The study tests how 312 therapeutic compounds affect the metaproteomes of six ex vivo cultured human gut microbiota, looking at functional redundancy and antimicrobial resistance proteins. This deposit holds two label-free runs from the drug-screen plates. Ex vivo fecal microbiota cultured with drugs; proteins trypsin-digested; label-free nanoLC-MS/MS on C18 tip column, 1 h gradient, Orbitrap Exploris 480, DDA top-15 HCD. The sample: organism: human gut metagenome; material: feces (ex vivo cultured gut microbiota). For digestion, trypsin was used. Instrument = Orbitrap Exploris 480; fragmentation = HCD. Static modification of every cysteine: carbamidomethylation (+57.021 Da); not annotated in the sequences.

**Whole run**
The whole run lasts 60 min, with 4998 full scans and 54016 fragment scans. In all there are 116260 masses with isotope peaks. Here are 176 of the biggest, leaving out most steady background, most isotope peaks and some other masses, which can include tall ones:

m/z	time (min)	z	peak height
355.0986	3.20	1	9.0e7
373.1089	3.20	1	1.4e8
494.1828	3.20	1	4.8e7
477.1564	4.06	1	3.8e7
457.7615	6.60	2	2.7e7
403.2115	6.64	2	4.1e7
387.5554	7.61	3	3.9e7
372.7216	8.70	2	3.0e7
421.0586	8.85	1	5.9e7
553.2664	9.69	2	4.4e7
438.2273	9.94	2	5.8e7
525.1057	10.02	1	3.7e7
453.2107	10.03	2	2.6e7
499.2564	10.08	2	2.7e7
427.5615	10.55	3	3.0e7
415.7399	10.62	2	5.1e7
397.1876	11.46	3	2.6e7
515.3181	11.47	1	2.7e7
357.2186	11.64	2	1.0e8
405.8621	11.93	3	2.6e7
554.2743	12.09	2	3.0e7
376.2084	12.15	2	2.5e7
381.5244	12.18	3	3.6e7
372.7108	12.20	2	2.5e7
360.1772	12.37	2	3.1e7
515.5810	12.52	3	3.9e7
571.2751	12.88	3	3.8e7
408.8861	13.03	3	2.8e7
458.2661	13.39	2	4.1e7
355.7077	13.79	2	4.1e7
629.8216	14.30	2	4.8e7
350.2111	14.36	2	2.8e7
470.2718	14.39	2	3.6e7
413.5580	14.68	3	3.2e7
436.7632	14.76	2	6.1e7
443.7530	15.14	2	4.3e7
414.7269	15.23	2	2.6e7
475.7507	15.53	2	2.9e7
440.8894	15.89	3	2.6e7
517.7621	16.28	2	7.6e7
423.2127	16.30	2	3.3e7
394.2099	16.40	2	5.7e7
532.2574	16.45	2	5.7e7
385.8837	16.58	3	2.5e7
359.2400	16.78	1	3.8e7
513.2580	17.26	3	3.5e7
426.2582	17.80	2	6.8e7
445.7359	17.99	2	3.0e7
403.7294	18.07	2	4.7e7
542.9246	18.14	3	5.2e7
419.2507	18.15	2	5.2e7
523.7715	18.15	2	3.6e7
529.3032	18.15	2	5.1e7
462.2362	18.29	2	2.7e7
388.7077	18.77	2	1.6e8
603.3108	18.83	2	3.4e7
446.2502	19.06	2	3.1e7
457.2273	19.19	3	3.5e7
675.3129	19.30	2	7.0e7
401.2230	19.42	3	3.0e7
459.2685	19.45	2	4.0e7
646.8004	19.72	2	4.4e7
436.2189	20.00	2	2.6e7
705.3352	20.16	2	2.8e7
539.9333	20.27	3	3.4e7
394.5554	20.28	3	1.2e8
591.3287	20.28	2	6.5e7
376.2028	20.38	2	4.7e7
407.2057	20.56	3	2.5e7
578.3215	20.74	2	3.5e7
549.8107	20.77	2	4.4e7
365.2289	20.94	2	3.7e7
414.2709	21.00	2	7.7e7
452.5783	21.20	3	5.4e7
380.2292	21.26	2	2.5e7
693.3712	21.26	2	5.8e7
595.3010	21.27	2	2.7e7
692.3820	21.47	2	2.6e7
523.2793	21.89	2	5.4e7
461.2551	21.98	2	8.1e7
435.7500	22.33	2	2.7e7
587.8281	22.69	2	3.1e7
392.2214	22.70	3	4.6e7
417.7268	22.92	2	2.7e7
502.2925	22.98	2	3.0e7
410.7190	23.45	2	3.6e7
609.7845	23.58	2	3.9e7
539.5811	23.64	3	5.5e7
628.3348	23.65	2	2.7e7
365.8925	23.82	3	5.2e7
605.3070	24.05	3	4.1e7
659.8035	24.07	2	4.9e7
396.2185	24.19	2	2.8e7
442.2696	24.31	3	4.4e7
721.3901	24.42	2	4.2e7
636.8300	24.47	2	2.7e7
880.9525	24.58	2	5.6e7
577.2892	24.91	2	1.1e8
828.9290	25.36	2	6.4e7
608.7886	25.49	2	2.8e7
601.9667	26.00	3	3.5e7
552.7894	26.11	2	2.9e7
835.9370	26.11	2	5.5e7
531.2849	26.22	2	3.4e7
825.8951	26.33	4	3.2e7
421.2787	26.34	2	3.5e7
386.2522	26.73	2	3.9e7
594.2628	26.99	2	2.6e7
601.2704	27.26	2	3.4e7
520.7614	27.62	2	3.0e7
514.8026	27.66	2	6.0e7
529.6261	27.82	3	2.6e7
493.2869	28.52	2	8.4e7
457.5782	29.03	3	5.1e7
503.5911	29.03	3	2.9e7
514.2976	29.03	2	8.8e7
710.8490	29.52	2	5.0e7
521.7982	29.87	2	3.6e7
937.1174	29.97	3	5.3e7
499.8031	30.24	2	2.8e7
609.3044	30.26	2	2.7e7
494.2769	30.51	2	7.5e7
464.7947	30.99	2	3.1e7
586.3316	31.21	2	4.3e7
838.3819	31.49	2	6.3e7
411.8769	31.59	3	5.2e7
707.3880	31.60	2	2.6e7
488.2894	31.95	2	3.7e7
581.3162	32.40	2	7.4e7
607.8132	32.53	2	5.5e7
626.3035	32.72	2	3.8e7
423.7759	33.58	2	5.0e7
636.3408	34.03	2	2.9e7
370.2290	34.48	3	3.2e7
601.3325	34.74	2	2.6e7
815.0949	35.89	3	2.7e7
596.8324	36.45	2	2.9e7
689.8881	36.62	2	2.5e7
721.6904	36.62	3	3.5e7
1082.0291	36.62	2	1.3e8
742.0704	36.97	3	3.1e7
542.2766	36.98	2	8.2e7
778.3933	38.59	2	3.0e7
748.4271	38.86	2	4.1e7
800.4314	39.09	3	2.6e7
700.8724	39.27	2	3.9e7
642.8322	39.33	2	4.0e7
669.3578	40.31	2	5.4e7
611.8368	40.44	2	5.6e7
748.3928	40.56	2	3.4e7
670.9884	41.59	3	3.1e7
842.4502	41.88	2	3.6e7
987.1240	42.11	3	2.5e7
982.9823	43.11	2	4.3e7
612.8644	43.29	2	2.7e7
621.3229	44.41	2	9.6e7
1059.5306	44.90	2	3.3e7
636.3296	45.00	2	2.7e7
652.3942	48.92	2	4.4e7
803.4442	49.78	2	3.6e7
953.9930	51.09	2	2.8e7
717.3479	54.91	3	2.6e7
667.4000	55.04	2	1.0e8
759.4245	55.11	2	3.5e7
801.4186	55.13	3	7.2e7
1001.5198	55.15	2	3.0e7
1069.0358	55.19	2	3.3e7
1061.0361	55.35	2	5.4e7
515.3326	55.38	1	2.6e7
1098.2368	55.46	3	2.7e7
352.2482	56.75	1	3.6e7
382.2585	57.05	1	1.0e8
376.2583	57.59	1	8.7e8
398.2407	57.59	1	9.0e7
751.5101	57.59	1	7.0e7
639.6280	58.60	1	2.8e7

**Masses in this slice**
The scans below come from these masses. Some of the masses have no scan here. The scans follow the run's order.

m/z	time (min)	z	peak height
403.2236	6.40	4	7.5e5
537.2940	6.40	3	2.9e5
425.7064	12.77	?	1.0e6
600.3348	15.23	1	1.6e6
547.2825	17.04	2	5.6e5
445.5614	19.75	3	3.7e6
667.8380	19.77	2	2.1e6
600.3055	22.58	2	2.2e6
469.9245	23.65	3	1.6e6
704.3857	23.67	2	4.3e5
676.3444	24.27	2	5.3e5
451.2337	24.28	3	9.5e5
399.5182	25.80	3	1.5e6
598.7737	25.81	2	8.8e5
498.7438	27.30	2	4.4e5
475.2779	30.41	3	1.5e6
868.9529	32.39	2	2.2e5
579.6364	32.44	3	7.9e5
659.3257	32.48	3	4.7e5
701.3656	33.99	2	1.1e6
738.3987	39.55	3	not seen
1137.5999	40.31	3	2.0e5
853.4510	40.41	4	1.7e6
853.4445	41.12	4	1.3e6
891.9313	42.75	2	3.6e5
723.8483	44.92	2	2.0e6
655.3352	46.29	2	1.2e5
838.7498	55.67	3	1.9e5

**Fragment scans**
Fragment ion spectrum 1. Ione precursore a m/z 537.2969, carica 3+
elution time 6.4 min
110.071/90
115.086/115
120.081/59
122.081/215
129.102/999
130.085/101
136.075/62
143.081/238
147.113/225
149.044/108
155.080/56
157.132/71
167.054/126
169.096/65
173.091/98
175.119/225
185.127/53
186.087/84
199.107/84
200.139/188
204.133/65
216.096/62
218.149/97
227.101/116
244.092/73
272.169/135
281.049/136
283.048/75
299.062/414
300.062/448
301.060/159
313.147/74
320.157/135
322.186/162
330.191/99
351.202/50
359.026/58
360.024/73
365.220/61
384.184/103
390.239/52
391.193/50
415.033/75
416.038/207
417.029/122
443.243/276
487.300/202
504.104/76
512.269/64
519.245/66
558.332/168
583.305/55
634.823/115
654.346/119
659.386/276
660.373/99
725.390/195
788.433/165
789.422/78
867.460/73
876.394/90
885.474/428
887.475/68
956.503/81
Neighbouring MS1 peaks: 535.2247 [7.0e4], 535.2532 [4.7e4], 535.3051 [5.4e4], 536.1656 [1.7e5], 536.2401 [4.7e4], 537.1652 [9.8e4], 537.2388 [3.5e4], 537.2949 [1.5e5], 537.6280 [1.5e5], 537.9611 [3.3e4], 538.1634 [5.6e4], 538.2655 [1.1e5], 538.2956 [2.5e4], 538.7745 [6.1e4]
Fragment assignments:
175.12	y_1
272.17	y_2
487.30	y_4
558.33	y_5
659.39	y_6
330.19	y_6++
788.43	y_7
885.47	y_8
443.24	y_8++
956.50	y_9
634.82	y_12++
143.08	b_2
654.35	b_7
725.39	b_8
867.46	y_8-H2O
115.09	a_2
313.15	internal PSQ
384.18	internal PSQA
Peptide candidates:
#1 AAAKPSQAPETASKPR, 90%

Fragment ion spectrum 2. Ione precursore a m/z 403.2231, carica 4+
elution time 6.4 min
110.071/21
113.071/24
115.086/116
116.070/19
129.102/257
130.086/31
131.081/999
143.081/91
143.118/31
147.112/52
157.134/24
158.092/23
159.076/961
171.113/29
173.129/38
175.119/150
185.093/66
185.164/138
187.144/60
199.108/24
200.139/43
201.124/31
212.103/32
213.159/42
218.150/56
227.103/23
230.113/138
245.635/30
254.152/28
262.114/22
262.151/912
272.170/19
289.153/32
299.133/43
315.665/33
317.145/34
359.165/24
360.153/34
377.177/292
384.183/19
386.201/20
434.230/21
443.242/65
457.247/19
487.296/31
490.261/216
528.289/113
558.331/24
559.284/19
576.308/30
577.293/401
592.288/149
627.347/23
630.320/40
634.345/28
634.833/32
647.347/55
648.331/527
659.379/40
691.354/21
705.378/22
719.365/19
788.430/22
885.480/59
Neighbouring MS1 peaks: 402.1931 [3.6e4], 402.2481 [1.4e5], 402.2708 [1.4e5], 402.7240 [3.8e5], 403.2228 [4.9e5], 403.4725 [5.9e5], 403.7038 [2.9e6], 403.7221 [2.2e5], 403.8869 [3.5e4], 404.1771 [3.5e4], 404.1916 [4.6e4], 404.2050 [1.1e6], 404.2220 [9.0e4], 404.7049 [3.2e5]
The same neutral mass as scan 1, at another charge and at about the same time. Shared peaks include that scan's y_2, y_4, y_5, y_6, y_7, y_8, y_8++ and y_12++.
Fragment assignments:
175.12	y_1
272.17	y_2
487.30	y_4
558.33	y_5
659.38	y_6
788.43	y_7
885.48	y_8
443.24	y_8++
634.83	y_12++
143.08	b_2
158.09	y_1-NH3
386.20	y_7-NH3++
434.23	y_8-H2O++
577.29	y_11-H2O++
115.09	a_2
Peptide candidates:
#1 AAAKPSQAPETASKPR, 99%

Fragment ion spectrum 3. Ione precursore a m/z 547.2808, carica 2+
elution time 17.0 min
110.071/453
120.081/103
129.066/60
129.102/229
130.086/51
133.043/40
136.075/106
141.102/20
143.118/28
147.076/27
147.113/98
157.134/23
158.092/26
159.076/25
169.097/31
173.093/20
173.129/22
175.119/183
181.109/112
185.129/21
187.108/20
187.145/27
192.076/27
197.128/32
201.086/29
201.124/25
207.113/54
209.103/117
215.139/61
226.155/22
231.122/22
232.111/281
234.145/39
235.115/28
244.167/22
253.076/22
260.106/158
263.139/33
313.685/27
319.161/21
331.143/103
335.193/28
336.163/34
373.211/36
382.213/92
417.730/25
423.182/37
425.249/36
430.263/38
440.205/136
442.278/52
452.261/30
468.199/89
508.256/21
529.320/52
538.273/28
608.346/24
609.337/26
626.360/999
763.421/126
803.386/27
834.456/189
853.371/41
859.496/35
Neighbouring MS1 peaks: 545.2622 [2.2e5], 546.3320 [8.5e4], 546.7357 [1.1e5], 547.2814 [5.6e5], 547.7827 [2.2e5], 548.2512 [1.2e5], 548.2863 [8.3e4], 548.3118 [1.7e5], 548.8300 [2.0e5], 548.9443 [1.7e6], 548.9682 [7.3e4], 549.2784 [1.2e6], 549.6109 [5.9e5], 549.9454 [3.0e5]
Fragment assignments:
175.12	y_1
442.28	y_4
626.36	y_6
313.69	y_6++
763.42	y_7
382.21	y_7++
834.46	y_8
417.73	y_8++
260.11	b_2
331.14	b_3
468.20	b_4
158.09	y_1-NH3
425.25	y_4-NH3
608.35	y_6-H2O
609.34	y_6-NH3
373.21	y_7-H2O++
133.04	a_1
232.11	a_2
440.21	a_4
538.27	prec-H2O++
141.10	internal PA-CO
169.10	internal PA
181.11	internal AH-CO
209.10	internal AH
110.07	imm. H
Peptide candidates:
#1 CVAHPSPAVR, 99%

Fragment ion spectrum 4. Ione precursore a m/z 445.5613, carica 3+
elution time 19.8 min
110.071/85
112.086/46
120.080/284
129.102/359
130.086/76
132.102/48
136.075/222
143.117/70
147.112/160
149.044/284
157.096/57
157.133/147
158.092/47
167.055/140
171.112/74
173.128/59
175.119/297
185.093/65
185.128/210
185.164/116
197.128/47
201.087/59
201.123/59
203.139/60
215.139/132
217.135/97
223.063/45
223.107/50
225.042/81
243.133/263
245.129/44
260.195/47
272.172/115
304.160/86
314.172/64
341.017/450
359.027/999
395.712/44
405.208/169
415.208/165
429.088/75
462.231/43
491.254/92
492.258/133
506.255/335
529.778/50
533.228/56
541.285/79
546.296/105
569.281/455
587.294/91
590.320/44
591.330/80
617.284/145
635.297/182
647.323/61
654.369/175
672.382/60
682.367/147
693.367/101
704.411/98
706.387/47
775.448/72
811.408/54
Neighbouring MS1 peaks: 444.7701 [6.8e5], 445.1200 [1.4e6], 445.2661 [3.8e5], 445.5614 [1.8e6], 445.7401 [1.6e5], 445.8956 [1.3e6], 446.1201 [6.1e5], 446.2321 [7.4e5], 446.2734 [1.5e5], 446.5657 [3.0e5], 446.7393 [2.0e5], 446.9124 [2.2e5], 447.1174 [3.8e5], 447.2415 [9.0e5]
Fragment assignments:
175.12	y_1
304.16	y_2
405.21	y_3
506.26	y_4
635.30	y_5
529.78	y_9++
587.29	b_5
415.21	b_7++
158.09	y_1-NH3
617.28	y_5-H2O
569.28	b_5-H2O
682.37	b_6-H2O
811.41	b_7-H2O
112.09	imm. R-NH3
120.08	imm. F
Peptide candidates:
#1 EFRPGIETTER, 99%

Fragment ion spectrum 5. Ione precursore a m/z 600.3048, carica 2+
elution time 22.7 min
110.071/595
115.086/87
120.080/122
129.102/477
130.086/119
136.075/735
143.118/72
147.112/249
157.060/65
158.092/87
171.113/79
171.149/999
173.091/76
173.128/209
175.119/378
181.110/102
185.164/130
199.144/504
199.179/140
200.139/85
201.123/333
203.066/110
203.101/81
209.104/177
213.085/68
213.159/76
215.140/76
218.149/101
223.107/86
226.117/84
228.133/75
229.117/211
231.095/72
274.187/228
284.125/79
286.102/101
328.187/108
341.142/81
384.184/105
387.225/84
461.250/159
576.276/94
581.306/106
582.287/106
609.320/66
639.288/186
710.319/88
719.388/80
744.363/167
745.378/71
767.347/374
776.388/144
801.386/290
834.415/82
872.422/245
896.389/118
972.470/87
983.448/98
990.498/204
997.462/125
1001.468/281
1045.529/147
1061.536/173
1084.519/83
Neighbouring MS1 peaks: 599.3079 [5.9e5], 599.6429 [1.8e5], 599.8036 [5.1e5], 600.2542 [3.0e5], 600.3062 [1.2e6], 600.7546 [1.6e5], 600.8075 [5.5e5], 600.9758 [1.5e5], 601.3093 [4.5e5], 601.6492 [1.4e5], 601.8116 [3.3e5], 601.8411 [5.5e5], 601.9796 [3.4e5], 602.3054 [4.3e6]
Fragment assignments:
147.11	y_1
461.25	y_3
576.28	y_4
744.36	y_6
801.39	y_7
872.42	y_8
1001.47	y_9
199.14	b_2
328.19	b_3
129.10	y_1-H2O
130.09	y_1-NH3
983.45	y_9-H2O
171.15	a_2
226.12	internal AGP
284.13	internal PAD
341.14	internal GPAD
Peptide candidates:
#1 VVEAGPADWQK, 99%

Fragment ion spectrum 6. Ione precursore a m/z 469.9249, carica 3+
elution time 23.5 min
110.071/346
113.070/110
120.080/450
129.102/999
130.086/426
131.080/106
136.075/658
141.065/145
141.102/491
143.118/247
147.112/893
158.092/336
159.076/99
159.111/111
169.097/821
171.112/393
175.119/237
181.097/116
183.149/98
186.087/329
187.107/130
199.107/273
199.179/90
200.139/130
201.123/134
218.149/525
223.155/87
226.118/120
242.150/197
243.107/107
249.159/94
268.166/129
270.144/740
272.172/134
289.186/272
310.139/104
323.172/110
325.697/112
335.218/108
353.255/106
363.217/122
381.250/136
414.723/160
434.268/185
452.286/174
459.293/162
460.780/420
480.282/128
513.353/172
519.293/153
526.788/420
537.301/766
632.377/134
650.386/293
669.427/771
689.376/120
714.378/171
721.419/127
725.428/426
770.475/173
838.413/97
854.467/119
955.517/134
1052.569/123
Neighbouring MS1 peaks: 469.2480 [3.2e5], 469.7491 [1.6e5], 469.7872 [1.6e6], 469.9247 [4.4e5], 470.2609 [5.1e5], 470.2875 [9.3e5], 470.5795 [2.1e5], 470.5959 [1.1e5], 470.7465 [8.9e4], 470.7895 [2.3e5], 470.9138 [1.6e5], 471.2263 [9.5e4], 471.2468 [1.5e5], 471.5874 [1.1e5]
Fragment assignments:
175.12	y_1
272.17	y_2
513.35	y_4
725.43	y_6
363.22	y_6++
854.47	y_7
955.52	y_8
1052.57	y_9
526.79	y_9++
186.09	b_2
243.11	b_3
158.09	a_2
Peptide candidates:
#1 NAGLPTEPDKLPR, 99%

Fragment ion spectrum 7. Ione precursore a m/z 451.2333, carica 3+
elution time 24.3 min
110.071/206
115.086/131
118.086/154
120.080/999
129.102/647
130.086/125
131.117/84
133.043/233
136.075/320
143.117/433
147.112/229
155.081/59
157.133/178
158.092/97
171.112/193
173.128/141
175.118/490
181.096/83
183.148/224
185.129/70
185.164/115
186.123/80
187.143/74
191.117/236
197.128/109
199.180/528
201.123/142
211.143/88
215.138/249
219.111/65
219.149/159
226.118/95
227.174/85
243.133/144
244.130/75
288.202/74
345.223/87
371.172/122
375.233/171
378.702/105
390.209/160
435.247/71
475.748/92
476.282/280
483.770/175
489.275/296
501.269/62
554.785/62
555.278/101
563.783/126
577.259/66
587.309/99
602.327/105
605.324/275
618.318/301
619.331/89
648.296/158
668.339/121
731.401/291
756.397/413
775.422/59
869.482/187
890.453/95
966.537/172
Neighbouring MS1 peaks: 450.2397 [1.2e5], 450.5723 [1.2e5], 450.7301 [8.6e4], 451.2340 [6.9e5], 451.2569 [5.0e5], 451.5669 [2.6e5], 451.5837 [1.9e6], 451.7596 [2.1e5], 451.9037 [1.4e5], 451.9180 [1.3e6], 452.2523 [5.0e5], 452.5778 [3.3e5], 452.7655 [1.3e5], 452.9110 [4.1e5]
Fragment assignments:
175.12	y_1
288.20	y_2
375.23	y_3
476.28	y_4
605.32	y_5
775.42	y_7
890.45	y_8
219.11	b_2
577.26	b_5
648.30	b_6
158.09	y_1-NH3
587.31	y_5-H2O
501.27	y_9-NH3++
191.12	a_2
120.08	imm. F
Peptide candidates:
#1 AFDKDAVETSLR, 99%

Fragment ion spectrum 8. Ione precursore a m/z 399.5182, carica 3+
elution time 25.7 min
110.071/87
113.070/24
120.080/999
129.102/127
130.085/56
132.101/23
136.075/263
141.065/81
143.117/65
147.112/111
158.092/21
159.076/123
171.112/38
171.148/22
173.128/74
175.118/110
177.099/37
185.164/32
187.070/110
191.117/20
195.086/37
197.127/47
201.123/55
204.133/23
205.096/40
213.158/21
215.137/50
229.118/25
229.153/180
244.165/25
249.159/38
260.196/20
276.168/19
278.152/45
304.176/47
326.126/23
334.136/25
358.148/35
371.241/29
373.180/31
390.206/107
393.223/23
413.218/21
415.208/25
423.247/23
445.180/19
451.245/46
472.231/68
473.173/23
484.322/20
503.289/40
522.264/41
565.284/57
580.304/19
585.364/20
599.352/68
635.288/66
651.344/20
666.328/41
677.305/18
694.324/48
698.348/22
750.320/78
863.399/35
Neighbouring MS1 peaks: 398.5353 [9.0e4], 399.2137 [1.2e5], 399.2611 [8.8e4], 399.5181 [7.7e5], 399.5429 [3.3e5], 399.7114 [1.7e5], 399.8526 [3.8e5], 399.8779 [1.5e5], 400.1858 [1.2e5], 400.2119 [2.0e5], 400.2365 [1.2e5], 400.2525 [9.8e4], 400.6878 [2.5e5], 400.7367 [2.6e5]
Fragment assignments:
147.11	y_1
278.15	y_2
415.21	y_3
472.23	y_4
635.29	y_5
750.32	y_6
863.40	y_7
205.10	b_2
334.14	b_3
129.10	y_1-H2O
130.09	y_1-NH3
177.10	a_2
159.08	internal GE-CO
187.07	internal GE
195.09	internal GH
201.12	internal LD-CO
229.12	internal LD
326.13	internal GHM
358.15	internal YGH
473.17	internal DYGH
110.07	imm. H
120.08	imm. F
136.08	imm. Y
Peptide candidates:
#1 FGELDYGHMK, 99%

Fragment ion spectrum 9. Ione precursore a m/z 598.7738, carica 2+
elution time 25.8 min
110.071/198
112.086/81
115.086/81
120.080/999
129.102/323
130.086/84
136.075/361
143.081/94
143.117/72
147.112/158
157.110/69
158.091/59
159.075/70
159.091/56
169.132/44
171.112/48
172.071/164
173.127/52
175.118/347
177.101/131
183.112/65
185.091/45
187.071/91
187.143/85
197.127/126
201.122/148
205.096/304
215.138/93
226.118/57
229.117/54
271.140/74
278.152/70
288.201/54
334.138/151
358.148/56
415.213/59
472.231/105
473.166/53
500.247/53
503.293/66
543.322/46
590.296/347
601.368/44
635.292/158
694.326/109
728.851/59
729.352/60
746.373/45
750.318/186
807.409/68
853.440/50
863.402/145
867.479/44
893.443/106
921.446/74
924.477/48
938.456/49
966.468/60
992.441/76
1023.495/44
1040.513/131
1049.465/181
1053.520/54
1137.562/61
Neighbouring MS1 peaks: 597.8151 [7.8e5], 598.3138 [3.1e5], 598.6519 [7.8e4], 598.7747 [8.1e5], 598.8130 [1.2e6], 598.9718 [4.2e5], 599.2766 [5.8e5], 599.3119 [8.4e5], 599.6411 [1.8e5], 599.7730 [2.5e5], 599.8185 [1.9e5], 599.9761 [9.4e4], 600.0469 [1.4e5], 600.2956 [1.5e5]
The same neutral mass as scan 8, in a different charge state and at about the same time. The peaks in common include scan 8's b_3, y_1, y_2, y_3, y_4, y_5, y_6 and y_7.
Fragment assignments:
147.11	y_1
278.15	y_2
415.21	y_3
472.23	y_4
635.29	y_5
750.32	y_6
863.40	y_7
992.44	y_8
1049.47	y_9
205.10	b_2
334.14	b_3
129.10	y_1-H2O
130.09	y_1-NH3
177.10	a_2
159.08	internal GE-CO
187.07	internal GE
201.12	internal LD-CO
229.12	internal LD
358.15	internal YGH
110.07	imm. H
120.08	imm. F
136.08	imm. Y
Peptide candidates:
#1 FGELDYGHMK, 99%
Another precursor seems to contribute: RFFNELNTR [z=2] - y_1 175.12, y_4 503.29, b_5 694.33, y_6 746.37, b_6 807.41, y_7 893.44, b_7 921.45, y_8 1040.51

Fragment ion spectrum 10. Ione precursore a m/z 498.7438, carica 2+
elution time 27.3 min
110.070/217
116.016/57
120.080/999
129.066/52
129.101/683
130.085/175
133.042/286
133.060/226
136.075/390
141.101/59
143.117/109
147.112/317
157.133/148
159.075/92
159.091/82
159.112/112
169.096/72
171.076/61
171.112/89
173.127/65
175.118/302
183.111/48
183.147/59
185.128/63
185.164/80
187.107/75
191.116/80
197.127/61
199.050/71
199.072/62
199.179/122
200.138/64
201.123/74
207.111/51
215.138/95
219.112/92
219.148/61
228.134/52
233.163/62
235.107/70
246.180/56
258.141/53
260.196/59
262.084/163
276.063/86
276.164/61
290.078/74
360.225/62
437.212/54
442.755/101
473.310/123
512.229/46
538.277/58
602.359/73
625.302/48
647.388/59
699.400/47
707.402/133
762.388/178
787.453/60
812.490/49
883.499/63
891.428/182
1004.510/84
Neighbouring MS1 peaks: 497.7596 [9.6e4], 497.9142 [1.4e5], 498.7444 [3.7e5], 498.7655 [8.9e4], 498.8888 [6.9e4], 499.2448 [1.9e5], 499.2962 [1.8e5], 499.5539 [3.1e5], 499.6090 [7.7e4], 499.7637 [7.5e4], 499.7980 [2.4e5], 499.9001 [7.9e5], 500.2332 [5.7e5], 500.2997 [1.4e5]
Fragment assignments:
147.11	y_1
246.18	y_2
360.23	y_3
473.31	y_4
707.40	y_6
290.08	b_2
129.10	y_1-H2O
130.09	y_1-NH3
133.04	a_1
262.08	a_2
120.08	imm. F
Peptide candidates:
#1 CESFLNVK, 99%

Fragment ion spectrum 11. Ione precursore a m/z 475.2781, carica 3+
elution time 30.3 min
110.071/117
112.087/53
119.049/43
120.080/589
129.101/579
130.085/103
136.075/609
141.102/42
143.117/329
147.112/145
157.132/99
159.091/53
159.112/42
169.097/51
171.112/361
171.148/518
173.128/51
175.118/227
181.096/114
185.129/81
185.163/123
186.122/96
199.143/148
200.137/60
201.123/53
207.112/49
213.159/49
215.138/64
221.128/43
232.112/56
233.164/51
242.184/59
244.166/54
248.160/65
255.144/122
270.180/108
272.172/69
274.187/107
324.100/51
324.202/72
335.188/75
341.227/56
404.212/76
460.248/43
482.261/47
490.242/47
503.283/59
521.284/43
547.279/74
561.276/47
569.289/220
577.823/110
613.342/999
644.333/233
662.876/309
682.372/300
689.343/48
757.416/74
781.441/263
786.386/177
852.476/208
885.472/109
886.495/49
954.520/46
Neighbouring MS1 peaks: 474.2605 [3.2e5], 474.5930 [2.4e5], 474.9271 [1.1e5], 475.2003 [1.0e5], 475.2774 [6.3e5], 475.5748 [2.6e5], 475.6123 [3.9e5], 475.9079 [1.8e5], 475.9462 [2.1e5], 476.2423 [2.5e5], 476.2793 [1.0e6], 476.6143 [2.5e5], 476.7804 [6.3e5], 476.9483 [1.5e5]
Fragment assignments:
175.12	y_1
272.17	y_2
490.24	y_4
561.28	y_5
689.34	y_7
786.39	y_8
521.28	y_10++
577.82	y_11++
613.34	y_12++
662.88	y_13++
199.14	b_2
270.18	b_3
255.14	y_2-NH3
171.15	a_2
242.18	a_3
341.23	internal ALR
112.09	imm. R-NH3
Peptide candidates:
#1 VVALRVPGAASMPR, 99%
Another precursor seems to contribute: YCVIKLPSGEVR [z=3] - y_2 274.19, b_2 324.10, y_4 460.25, y_5 547.28, y_6 644.33, y_7 757.42

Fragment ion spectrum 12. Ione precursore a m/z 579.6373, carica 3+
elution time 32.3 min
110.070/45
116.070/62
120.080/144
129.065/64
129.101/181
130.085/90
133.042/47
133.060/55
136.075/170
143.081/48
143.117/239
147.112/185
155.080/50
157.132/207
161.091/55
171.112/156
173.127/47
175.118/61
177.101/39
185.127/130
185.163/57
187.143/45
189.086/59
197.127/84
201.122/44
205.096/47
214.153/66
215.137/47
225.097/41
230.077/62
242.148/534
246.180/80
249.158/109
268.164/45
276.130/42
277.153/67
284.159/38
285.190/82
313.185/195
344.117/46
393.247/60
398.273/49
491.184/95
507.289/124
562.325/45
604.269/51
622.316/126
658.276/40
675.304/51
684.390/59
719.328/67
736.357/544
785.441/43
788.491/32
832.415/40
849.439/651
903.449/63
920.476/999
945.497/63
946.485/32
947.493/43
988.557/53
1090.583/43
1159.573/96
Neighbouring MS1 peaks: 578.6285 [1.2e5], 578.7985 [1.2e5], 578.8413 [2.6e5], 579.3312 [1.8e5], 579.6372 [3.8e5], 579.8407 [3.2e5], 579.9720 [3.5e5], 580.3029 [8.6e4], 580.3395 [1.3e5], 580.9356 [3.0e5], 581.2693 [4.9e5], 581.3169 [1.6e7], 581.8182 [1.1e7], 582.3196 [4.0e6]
Fragment assignments:
147.11	y_1
947.49	y_8
1159.57	y_10
189.09	b_2
1090.58	b_10
129.10	y_1-H2O
130.09	y_1-NH3
284.16	b_3-H2O
161.09	a_2
136.08	imm. Y
Peptide candidates:
#1 STLYLPDTAKEELEK, 90%

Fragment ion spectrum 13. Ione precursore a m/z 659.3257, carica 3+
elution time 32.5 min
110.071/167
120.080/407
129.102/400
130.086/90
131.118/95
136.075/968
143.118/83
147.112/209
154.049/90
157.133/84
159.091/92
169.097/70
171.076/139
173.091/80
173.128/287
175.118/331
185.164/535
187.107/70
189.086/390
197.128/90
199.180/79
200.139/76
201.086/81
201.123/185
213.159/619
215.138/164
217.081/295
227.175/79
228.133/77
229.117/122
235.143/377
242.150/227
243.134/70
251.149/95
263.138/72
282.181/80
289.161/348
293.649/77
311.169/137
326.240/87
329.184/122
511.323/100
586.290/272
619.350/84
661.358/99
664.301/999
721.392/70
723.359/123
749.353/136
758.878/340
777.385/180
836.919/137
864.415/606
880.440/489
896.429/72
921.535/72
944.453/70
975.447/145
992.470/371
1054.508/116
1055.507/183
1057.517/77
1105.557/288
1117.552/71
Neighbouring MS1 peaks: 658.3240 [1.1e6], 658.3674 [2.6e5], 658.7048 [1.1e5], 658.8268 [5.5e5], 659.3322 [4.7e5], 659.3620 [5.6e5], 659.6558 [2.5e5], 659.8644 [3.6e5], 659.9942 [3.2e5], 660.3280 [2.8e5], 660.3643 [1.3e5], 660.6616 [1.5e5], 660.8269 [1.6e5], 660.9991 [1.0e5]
Fragment assignments:
175.12	y_1
723.36	y_12++
758.88	y_13++
836.92	y_15++
880.44	y_16++
217.08	b_2
1057.52	y_9-NH3
189.09	a_2
Peptide candidates:
#1 SESGVAELEITEGEDRVR, 90%

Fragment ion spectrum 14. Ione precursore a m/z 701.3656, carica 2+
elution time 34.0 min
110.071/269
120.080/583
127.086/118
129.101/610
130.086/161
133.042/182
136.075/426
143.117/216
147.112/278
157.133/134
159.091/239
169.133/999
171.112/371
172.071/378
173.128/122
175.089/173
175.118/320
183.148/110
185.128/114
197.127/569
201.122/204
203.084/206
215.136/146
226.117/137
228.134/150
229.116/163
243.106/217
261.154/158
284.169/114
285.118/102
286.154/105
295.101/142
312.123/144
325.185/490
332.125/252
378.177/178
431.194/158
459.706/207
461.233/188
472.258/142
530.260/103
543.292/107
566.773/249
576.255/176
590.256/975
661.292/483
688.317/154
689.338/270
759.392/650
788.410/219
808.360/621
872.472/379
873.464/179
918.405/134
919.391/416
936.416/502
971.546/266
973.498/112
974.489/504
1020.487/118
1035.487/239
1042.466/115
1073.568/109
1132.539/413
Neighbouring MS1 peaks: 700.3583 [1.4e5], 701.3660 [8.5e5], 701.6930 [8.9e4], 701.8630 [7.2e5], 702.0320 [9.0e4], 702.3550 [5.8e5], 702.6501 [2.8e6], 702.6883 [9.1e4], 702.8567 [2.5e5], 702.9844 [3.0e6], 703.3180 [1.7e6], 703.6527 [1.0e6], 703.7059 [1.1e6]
Fragment assignments:
147.11	y_1
378.18	y_3
590.26	y_5
661.29	y_6
808.36	y_7
936.42	y_8
1035.49	y_9
1132.54	y_10
566.77	y_10++
171.11	b_2
129.10	y_1-H2O
130.09	y_1-NH3
201.12	y_2-NH3
918.41	y_8-H2O
919.39	y_8-NH3
459.71	y_8-H2O++
143.12	a_2
325.19	internal PVQ
543.29	internal PVQFA
120.08	imm. F
133.04	imm. C(cam)
Peptide candidates:
#1 LGVPVQFAPDCAK, 99%
Another precursor seems to contribute: GNASVWVIDAENK [z=2] - b_2 172.07, b_3 243.11, y_2 261.15, y_4 461.23, y_5 576.26, y_6 689.34, y_7 788.41, y_8 974.49

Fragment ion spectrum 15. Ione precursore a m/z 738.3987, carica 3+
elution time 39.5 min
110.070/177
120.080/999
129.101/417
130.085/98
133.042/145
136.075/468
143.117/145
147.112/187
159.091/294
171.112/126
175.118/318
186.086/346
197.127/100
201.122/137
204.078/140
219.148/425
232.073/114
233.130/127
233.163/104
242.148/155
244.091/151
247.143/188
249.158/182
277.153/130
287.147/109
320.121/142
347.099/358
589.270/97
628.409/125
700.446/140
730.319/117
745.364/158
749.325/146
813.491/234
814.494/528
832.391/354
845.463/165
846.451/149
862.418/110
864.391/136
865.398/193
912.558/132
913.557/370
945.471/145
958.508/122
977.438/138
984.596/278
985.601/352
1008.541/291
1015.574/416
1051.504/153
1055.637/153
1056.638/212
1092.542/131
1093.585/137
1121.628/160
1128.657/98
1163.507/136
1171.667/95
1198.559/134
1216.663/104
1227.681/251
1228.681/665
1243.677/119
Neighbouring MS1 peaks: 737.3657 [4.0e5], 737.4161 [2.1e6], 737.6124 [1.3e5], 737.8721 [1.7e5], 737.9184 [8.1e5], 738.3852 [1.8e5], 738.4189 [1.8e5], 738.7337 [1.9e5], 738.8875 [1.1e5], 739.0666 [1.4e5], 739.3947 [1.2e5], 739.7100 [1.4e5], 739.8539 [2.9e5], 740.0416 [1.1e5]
Fragment assignments:
147.11	y_1
589.27	y_5
745.36	y_7
832.39	y_8
945.47	y_9
1092.54	y_10
1008.54	b_10
1121.63	b_11
129.10	y_1-H2O
130.09	y_1-NH3
175.12	b_3-H2O++
242.15	internal AGI
120.08	imm. F
133.04	imm. C(cam)
Peptide candidates:
#1 LRPVESPTAGIFLSGVCQGPK, 90%

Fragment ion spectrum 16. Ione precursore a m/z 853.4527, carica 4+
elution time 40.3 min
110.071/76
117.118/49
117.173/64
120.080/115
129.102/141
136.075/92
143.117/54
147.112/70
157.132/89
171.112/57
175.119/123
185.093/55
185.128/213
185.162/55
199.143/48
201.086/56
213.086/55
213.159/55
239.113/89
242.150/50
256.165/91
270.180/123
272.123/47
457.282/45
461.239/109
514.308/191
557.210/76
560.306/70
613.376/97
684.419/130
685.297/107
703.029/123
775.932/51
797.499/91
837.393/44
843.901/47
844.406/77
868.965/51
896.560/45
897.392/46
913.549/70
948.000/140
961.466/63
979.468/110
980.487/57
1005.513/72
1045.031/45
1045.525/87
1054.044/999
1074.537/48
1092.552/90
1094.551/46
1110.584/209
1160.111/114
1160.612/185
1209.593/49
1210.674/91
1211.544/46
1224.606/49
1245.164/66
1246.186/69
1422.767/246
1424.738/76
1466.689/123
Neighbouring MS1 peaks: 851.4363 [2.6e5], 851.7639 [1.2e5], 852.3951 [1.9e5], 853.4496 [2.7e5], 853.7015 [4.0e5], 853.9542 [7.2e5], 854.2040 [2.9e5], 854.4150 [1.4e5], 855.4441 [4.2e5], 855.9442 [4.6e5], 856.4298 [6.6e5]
Fragment assignments:
175.12	y_1
457.28	y_4
514.31	y_5
613.38	y_6
684.42	y_7
797.50	y_8
896.56	y_9
1210.67	y_12
1422.77	y_14
775.93	y_15++
868.97	y_17++
948.00	y_19++
1005.51	y_20++
1054.04	y_21++
703.03	y_21+++
1110.58	y_22++
1160.11	y_23++
1245.16	y_25++
185.13	b_2
256.17	b_3
979.47	b_10
1092.55	b_11
1045.03	y_21-H2O++
1045.53	y_21-NH3++
961.47	b_10-H2O
1074.54	b_11-H2O
157.13	a_2
143.12	internal GI-CO
171.11	internal GI
185.09	internal PD-CO
201.09	internal AE
213.09	internal PD
213.16	internal IV
270.18	internal GIV
272.12	internal AAE
120.08	imm. F
1160.61	y_23++ iso1
Peptide candidates:
#1 LAAETTTSFGIVIPDSAGEKPDQGEVIAVGPGKR, 99%

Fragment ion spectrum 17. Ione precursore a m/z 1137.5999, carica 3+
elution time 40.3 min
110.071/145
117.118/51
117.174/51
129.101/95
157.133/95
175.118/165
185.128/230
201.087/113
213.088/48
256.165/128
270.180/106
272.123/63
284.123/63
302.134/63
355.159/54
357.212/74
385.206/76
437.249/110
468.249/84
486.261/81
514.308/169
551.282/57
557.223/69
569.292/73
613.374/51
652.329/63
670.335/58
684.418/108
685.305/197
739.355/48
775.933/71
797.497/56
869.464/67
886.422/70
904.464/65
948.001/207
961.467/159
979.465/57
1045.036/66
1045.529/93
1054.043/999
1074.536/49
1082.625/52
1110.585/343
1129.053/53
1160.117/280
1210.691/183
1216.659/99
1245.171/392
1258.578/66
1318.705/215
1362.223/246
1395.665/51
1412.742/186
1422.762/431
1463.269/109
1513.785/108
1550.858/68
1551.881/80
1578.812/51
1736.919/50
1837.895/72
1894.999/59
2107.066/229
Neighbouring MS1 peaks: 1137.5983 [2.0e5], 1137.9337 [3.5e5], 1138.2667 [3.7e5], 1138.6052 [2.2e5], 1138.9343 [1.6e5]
The same neutral mass as scan 16, in a different charge state and at about the same time. The peaks in common include that scan's y_12, y_14, y_15++, y_19++, y_21++, y_22++, y_23++ and y_25++.
Fragment assignments:
175.12	y_1
514.31	y_5
613.37	y_6
684.42	y_7
797.50	y_8
1082.63	y_11
1210.69	y_12
1422.76	y_14
1550.86	y_15
775.93	y_15++
1736.92	y_17
1895.00	y_19
948.00	y_19++
2107.07	y_21
1054.04	y_21++
1110.59	y_22++
1160.12	y_23++
1216.66	y_24++
1245.17	y_25++
1318.71	y_26++
1362.22	y_27++
1412.74	y_28++
1463.27	y_29++
1513.79	y_30++
185.13	b_2
256.17	b_3
385.21	b_4
486.26	b_5
979.47	b_10
1045.04	y_21-H2O++
1045.53	y_21-NH3++
468.25	b_5-H2O
569.29	b_6-H2O
670.34	b_7-H2O
961.47	b_10-H2O
1074.54	b_11-H2O
157.13	a_2
357.21	a_4
201.09	internal AE
213.09	internal PD
270.18	internal GIV
272.12	internal AAE
284.12	internal AET-H2O
302.13	internal AET
557.22	internal PDSAGE
Peptide candidates:
#1 LAAETTTSFGIVIPDSAGEKPDQGEVIAVGPGKR, 99%

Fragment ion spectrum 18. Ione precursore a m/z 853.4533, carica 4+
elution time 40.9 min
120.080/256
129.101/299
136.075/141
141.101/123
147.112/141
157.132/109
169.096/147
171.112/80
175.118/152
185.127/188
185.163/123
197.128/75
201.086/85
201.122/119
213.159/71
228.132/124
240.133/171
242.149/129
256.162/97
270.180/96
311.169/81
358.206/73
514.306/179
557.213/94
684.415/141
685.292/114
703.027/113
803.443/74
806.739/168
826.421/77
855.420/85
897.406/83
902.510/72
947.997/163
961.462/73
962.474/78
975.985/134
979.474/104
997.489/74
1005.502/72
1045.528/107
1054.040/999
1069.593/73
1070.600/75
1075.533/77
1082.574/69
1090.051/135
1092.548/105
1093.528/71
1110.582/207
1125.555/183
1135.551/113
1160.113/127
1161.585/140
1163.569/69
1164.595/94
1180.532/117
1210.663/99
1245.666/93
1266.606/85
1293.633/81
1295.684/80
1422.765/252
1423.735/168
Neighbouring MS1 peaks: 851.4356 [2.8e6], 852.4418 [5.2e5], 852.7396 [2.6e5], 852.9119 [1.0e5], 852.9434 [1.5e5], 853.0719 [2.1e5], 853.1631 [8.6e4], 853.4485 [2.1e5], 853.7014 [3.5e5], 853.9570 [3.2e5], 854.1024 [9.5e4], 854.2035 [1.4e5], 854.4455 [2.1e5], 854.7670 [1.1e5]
The same precursor as scan 16. Recurring here: scan 16's y_7, y_14, y_19++, y_20++, y_21++, y_21+++, y_22++ and y_23++.
Fragment assignments:
175.12	y_1
514.31	y_5
684.42	y_7
1422.77	y_14
948.00	y_19++
1005.50	y_20++
1054.04	y_21++
703.03	y_21+++
1110.58	y_22++
1160.11	y_23++
185.13	b_2
256.16	b_3
979.47	b_10
1092.55	b_11
1045.53	y_21-NH3++
961.46	b_10-H2O
157.13	a_2
171.11	internal GI
185.16	internal IV-CO
201.09	internal AE
213.16	internal IV
228.13	internal AVG
270.18	internal GIV
311.17	internal VGPG
557.21	internal PDSAGE
120.08	imm. F
962.47	b_10-H2O iso1
Peptide candidates:
#1 LAAETTTSFGIVIPDSAGEKPDQGEVIAVGPGKR, 90%

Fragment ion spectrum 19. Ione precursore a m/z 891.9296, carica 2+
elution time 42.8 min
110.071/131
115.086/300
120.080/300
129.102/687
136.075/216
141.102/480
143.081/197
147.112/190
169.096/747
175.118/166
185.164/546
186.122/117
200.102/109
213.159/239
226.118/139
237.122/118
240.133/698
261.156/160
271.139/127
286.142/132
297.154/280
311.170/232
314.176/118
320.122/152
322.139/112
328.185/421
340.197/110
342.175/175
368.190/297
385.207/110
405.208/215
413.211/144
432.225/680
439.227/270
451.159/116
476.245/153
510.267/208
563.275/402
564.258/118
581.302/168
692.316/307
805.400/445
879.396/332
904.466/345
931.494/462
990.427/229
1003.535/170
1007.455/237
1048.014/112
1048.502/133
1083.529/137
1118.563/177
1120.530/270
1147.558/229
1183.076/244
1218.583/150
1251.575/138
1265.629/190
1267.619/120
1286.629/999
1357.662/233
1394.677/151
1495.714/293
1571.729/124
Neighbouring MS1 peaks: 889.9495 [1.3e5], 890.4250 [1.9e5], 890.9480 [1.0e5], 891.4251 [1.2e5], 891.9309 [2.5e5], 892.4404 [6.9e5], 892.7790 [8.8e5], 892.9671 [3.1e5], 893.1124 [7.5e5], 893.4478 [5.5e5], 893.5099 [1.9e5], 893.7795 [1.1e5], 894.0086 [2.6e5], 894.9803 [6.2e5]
Fragment assignments:
147.11	y_1
432.23	y_4
879.40	y_9
1007.46	y_10
1120.53	y_11
1251.58	y_12
213.16	b_2
328.19	b_3
385.21	b_4
129.10	y_1-H2O
990.43	y_10-NH3
185.16	a_2
320.12	internal N[Deamidated]GF
451.16	internal N[Deamidated]GFM
120.08	imm. F
Peptide candidates:
#1 VIN[Deamidated]GFMIQGGGFEPGMK, 99%

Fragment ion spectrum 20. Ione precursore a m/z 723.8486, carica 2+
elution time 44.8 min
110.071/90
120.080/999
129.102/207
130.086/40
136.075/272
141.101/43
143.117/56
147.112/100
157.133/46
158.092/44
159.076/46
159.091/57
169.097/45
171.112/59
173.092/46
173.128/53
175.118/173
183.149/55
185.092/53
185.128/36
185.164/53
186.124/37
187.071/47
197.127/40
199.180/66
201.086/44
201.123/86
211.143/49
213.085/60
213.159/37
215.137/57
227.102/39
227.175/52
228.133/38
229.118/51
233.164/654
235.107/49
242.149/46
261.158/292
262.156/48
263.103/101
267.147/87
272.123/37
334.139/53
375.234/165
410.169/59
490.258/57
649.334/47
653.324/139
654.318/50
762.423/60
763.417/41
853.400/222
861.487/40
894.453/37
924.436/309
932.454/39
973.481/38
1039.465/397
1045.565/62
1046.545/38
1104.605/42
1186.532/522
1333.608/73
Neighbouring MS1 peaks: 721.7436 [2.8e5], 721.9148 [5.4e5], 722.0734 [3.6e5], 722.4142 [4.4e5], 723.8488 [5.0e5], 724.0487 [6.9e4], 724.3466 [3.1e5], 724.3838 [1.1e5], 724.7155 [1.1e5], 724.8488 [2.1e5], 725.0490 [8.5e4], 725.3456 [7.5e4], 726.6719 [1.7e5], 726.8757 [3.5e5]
Fragment assignments:
175.12	y_1
375.23	y_3
490.26	y_4
653.32	y_5
853.40	y_7
924.44	y_8
1039.47	y_9
1186.53	y_10
1333.61	y_11
261.16	b_2
158.09	y_1-NH3
233.16	a_2
159.08	internal DA-CO
173.09	internal AE-CO
173.13	internal LS-CO
187.07	internal DA
201.09	internal AE
201.12	internal LS
229.12	internal DL
235.11	internal AY
263.10	internal FD
272.12	internal AEA
334.14	internal FDA
410.17	internal FFD
120.08	imm. F
136.08	imm. Y
Peptide candidates:
#1 LFFDAEAYDLSR, 99%

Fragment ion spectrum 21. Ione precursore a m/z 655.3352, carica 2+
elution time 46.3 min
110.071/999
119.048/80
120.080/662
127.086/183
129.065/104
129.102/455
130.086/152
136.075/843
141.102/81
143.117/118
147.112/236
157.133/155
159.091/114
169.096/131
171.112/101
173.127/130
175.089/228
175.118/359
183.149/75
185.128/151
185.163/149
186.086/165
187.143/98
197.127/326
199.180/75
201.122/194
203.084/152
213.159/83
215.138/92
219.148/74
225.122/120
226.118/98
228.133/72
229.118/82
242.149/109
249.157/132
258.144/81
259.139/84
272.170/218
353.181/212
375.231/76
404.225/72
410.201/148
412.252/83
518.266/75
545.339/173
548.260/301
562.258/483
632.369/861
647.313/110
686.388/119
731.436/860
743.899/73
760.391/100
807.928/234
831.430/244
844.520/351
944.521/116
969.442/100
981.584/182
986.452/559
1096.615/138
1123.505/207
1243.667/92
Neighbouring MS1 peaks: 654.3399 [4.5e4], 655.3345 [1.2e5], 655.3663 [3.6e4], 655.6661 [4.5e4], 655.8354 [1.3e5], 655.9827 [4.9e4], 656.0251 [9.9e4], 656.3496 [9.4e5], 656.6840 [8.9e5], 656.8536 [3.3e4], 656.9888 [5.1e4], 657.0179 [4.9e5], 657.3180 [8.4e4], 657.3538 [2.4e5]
Fragment assignments:
147.11	y_1
404.23	y_3
518.27	y_4
647.31	y_5
760.39	y_6
831.43	y_7
944.52	y_8
203.08	b_2
129.10	y_1-H2O
130.09	y_1-NH3
201.12	y_2-NH3
175.09	a_2
136.08	imm. Y
159.09	imm. W
Peptide candidates:
#1 AMYLALENWAK, 99%

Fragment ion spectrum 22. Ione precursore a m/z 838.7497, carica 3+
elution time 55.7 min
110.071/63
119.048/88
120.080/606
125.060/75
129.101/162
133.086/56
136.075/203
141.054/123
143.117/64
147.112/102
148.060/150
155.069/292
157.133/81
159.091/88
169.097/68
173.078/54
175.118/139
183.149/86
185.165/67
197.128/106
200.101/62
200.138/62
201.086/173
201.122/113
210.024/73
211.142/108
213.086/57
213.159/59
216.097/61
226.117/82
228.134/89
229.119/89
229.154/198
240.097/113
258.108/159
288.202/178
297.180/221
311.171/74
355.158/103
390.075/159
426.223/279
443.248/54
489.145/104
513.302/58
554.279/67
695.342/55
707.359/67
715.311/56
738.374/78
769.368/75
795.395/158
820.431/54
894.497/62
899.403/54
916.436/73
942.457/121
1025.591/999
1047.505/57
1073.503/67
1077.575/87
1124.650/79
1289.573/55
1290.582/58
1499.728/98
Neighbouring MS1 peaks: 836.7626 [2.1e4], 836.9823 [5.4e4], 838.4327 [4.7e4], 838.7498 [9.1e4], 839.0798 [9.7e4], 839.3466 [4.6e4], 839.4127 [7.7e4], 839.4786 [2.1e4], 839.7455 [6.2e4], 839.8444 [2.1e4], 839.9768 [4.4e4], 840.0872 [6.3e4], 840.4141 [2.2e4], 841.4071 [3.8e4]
Fragment assignments:
175.12	y_1
288.20	y_2
738.37	y_6
795.40	y_7
942.46	y_8
1073.50	y_9
1289.57	y_11
216.10	a_3
120.08	imm. F
136.08	imm. Y
1290.58	y_11 iso1
Peptide candidates:
#1 N[Deamidated]GAQVINAFVPLSEMFGYATDLR, 70%
#2 NGAQVIN[Deamidated]AFVPLSEMFGYATDLR, 10%
The doubt is over which residue is modified.

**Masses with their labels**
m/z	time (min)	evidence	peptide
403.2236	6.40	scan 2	AAAKPSQAPETASKPR
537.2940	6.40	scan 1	AAAKPSQAPETASKPR
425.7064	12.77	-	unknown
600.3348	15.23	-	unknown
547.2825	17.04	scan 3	CVAHPSPAVR
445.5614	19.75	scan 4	EFRPGIETTER
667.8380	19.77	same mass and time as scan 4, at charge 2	EFRPGIETTER
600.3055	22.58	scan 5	VVEAGPADWQK
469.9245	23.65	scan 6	NAGLPTEPDKLPR
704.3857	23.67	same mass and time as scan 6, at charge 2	NAGLPTEPDKLPR
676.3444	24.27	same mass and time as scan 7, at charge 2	AFDKDAVETSLR
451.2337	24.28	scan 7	AFDKDAVETSLR
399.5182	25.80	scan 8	FGELDYGHMK
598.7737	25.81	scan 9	FGELDYGHMK
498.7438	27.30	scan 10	CESFLNVK
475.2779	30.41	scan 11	VVALRVPGAASMPR
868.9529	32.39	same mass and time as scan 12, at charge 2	STLYLPDTAKEELEK
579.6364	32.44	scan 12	STLYLPDTAKEELEK
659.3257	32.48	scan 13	SESGVAELEITEGEDRVR
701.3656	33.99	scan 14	LGVPVQFAPDCAK
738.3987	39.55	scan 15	LRPVESPTAGIFLSGVCQGPK
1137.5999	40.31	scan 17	LAAETTTSFGIVIPDSAGEKPDQGEVIAVGPGKR
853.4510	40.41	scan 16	LAAETTTSFGIVIPDSAGEKPDQGEVIAVGPGKR
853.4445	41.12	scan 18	LAAETTTSFGIVIPDSAGEKPDQGEVIAVGPGKR
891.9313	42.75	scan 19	VIN[Deamidated]GFMIQGGGFEPGMK
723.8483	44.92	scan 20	LFFDAEAYDLSR
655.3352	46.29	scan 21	AMYLALENWAK
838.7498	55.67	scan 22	N[Deamidated]GAQVINAFVPLSEMFGYATDLR (site uncertain)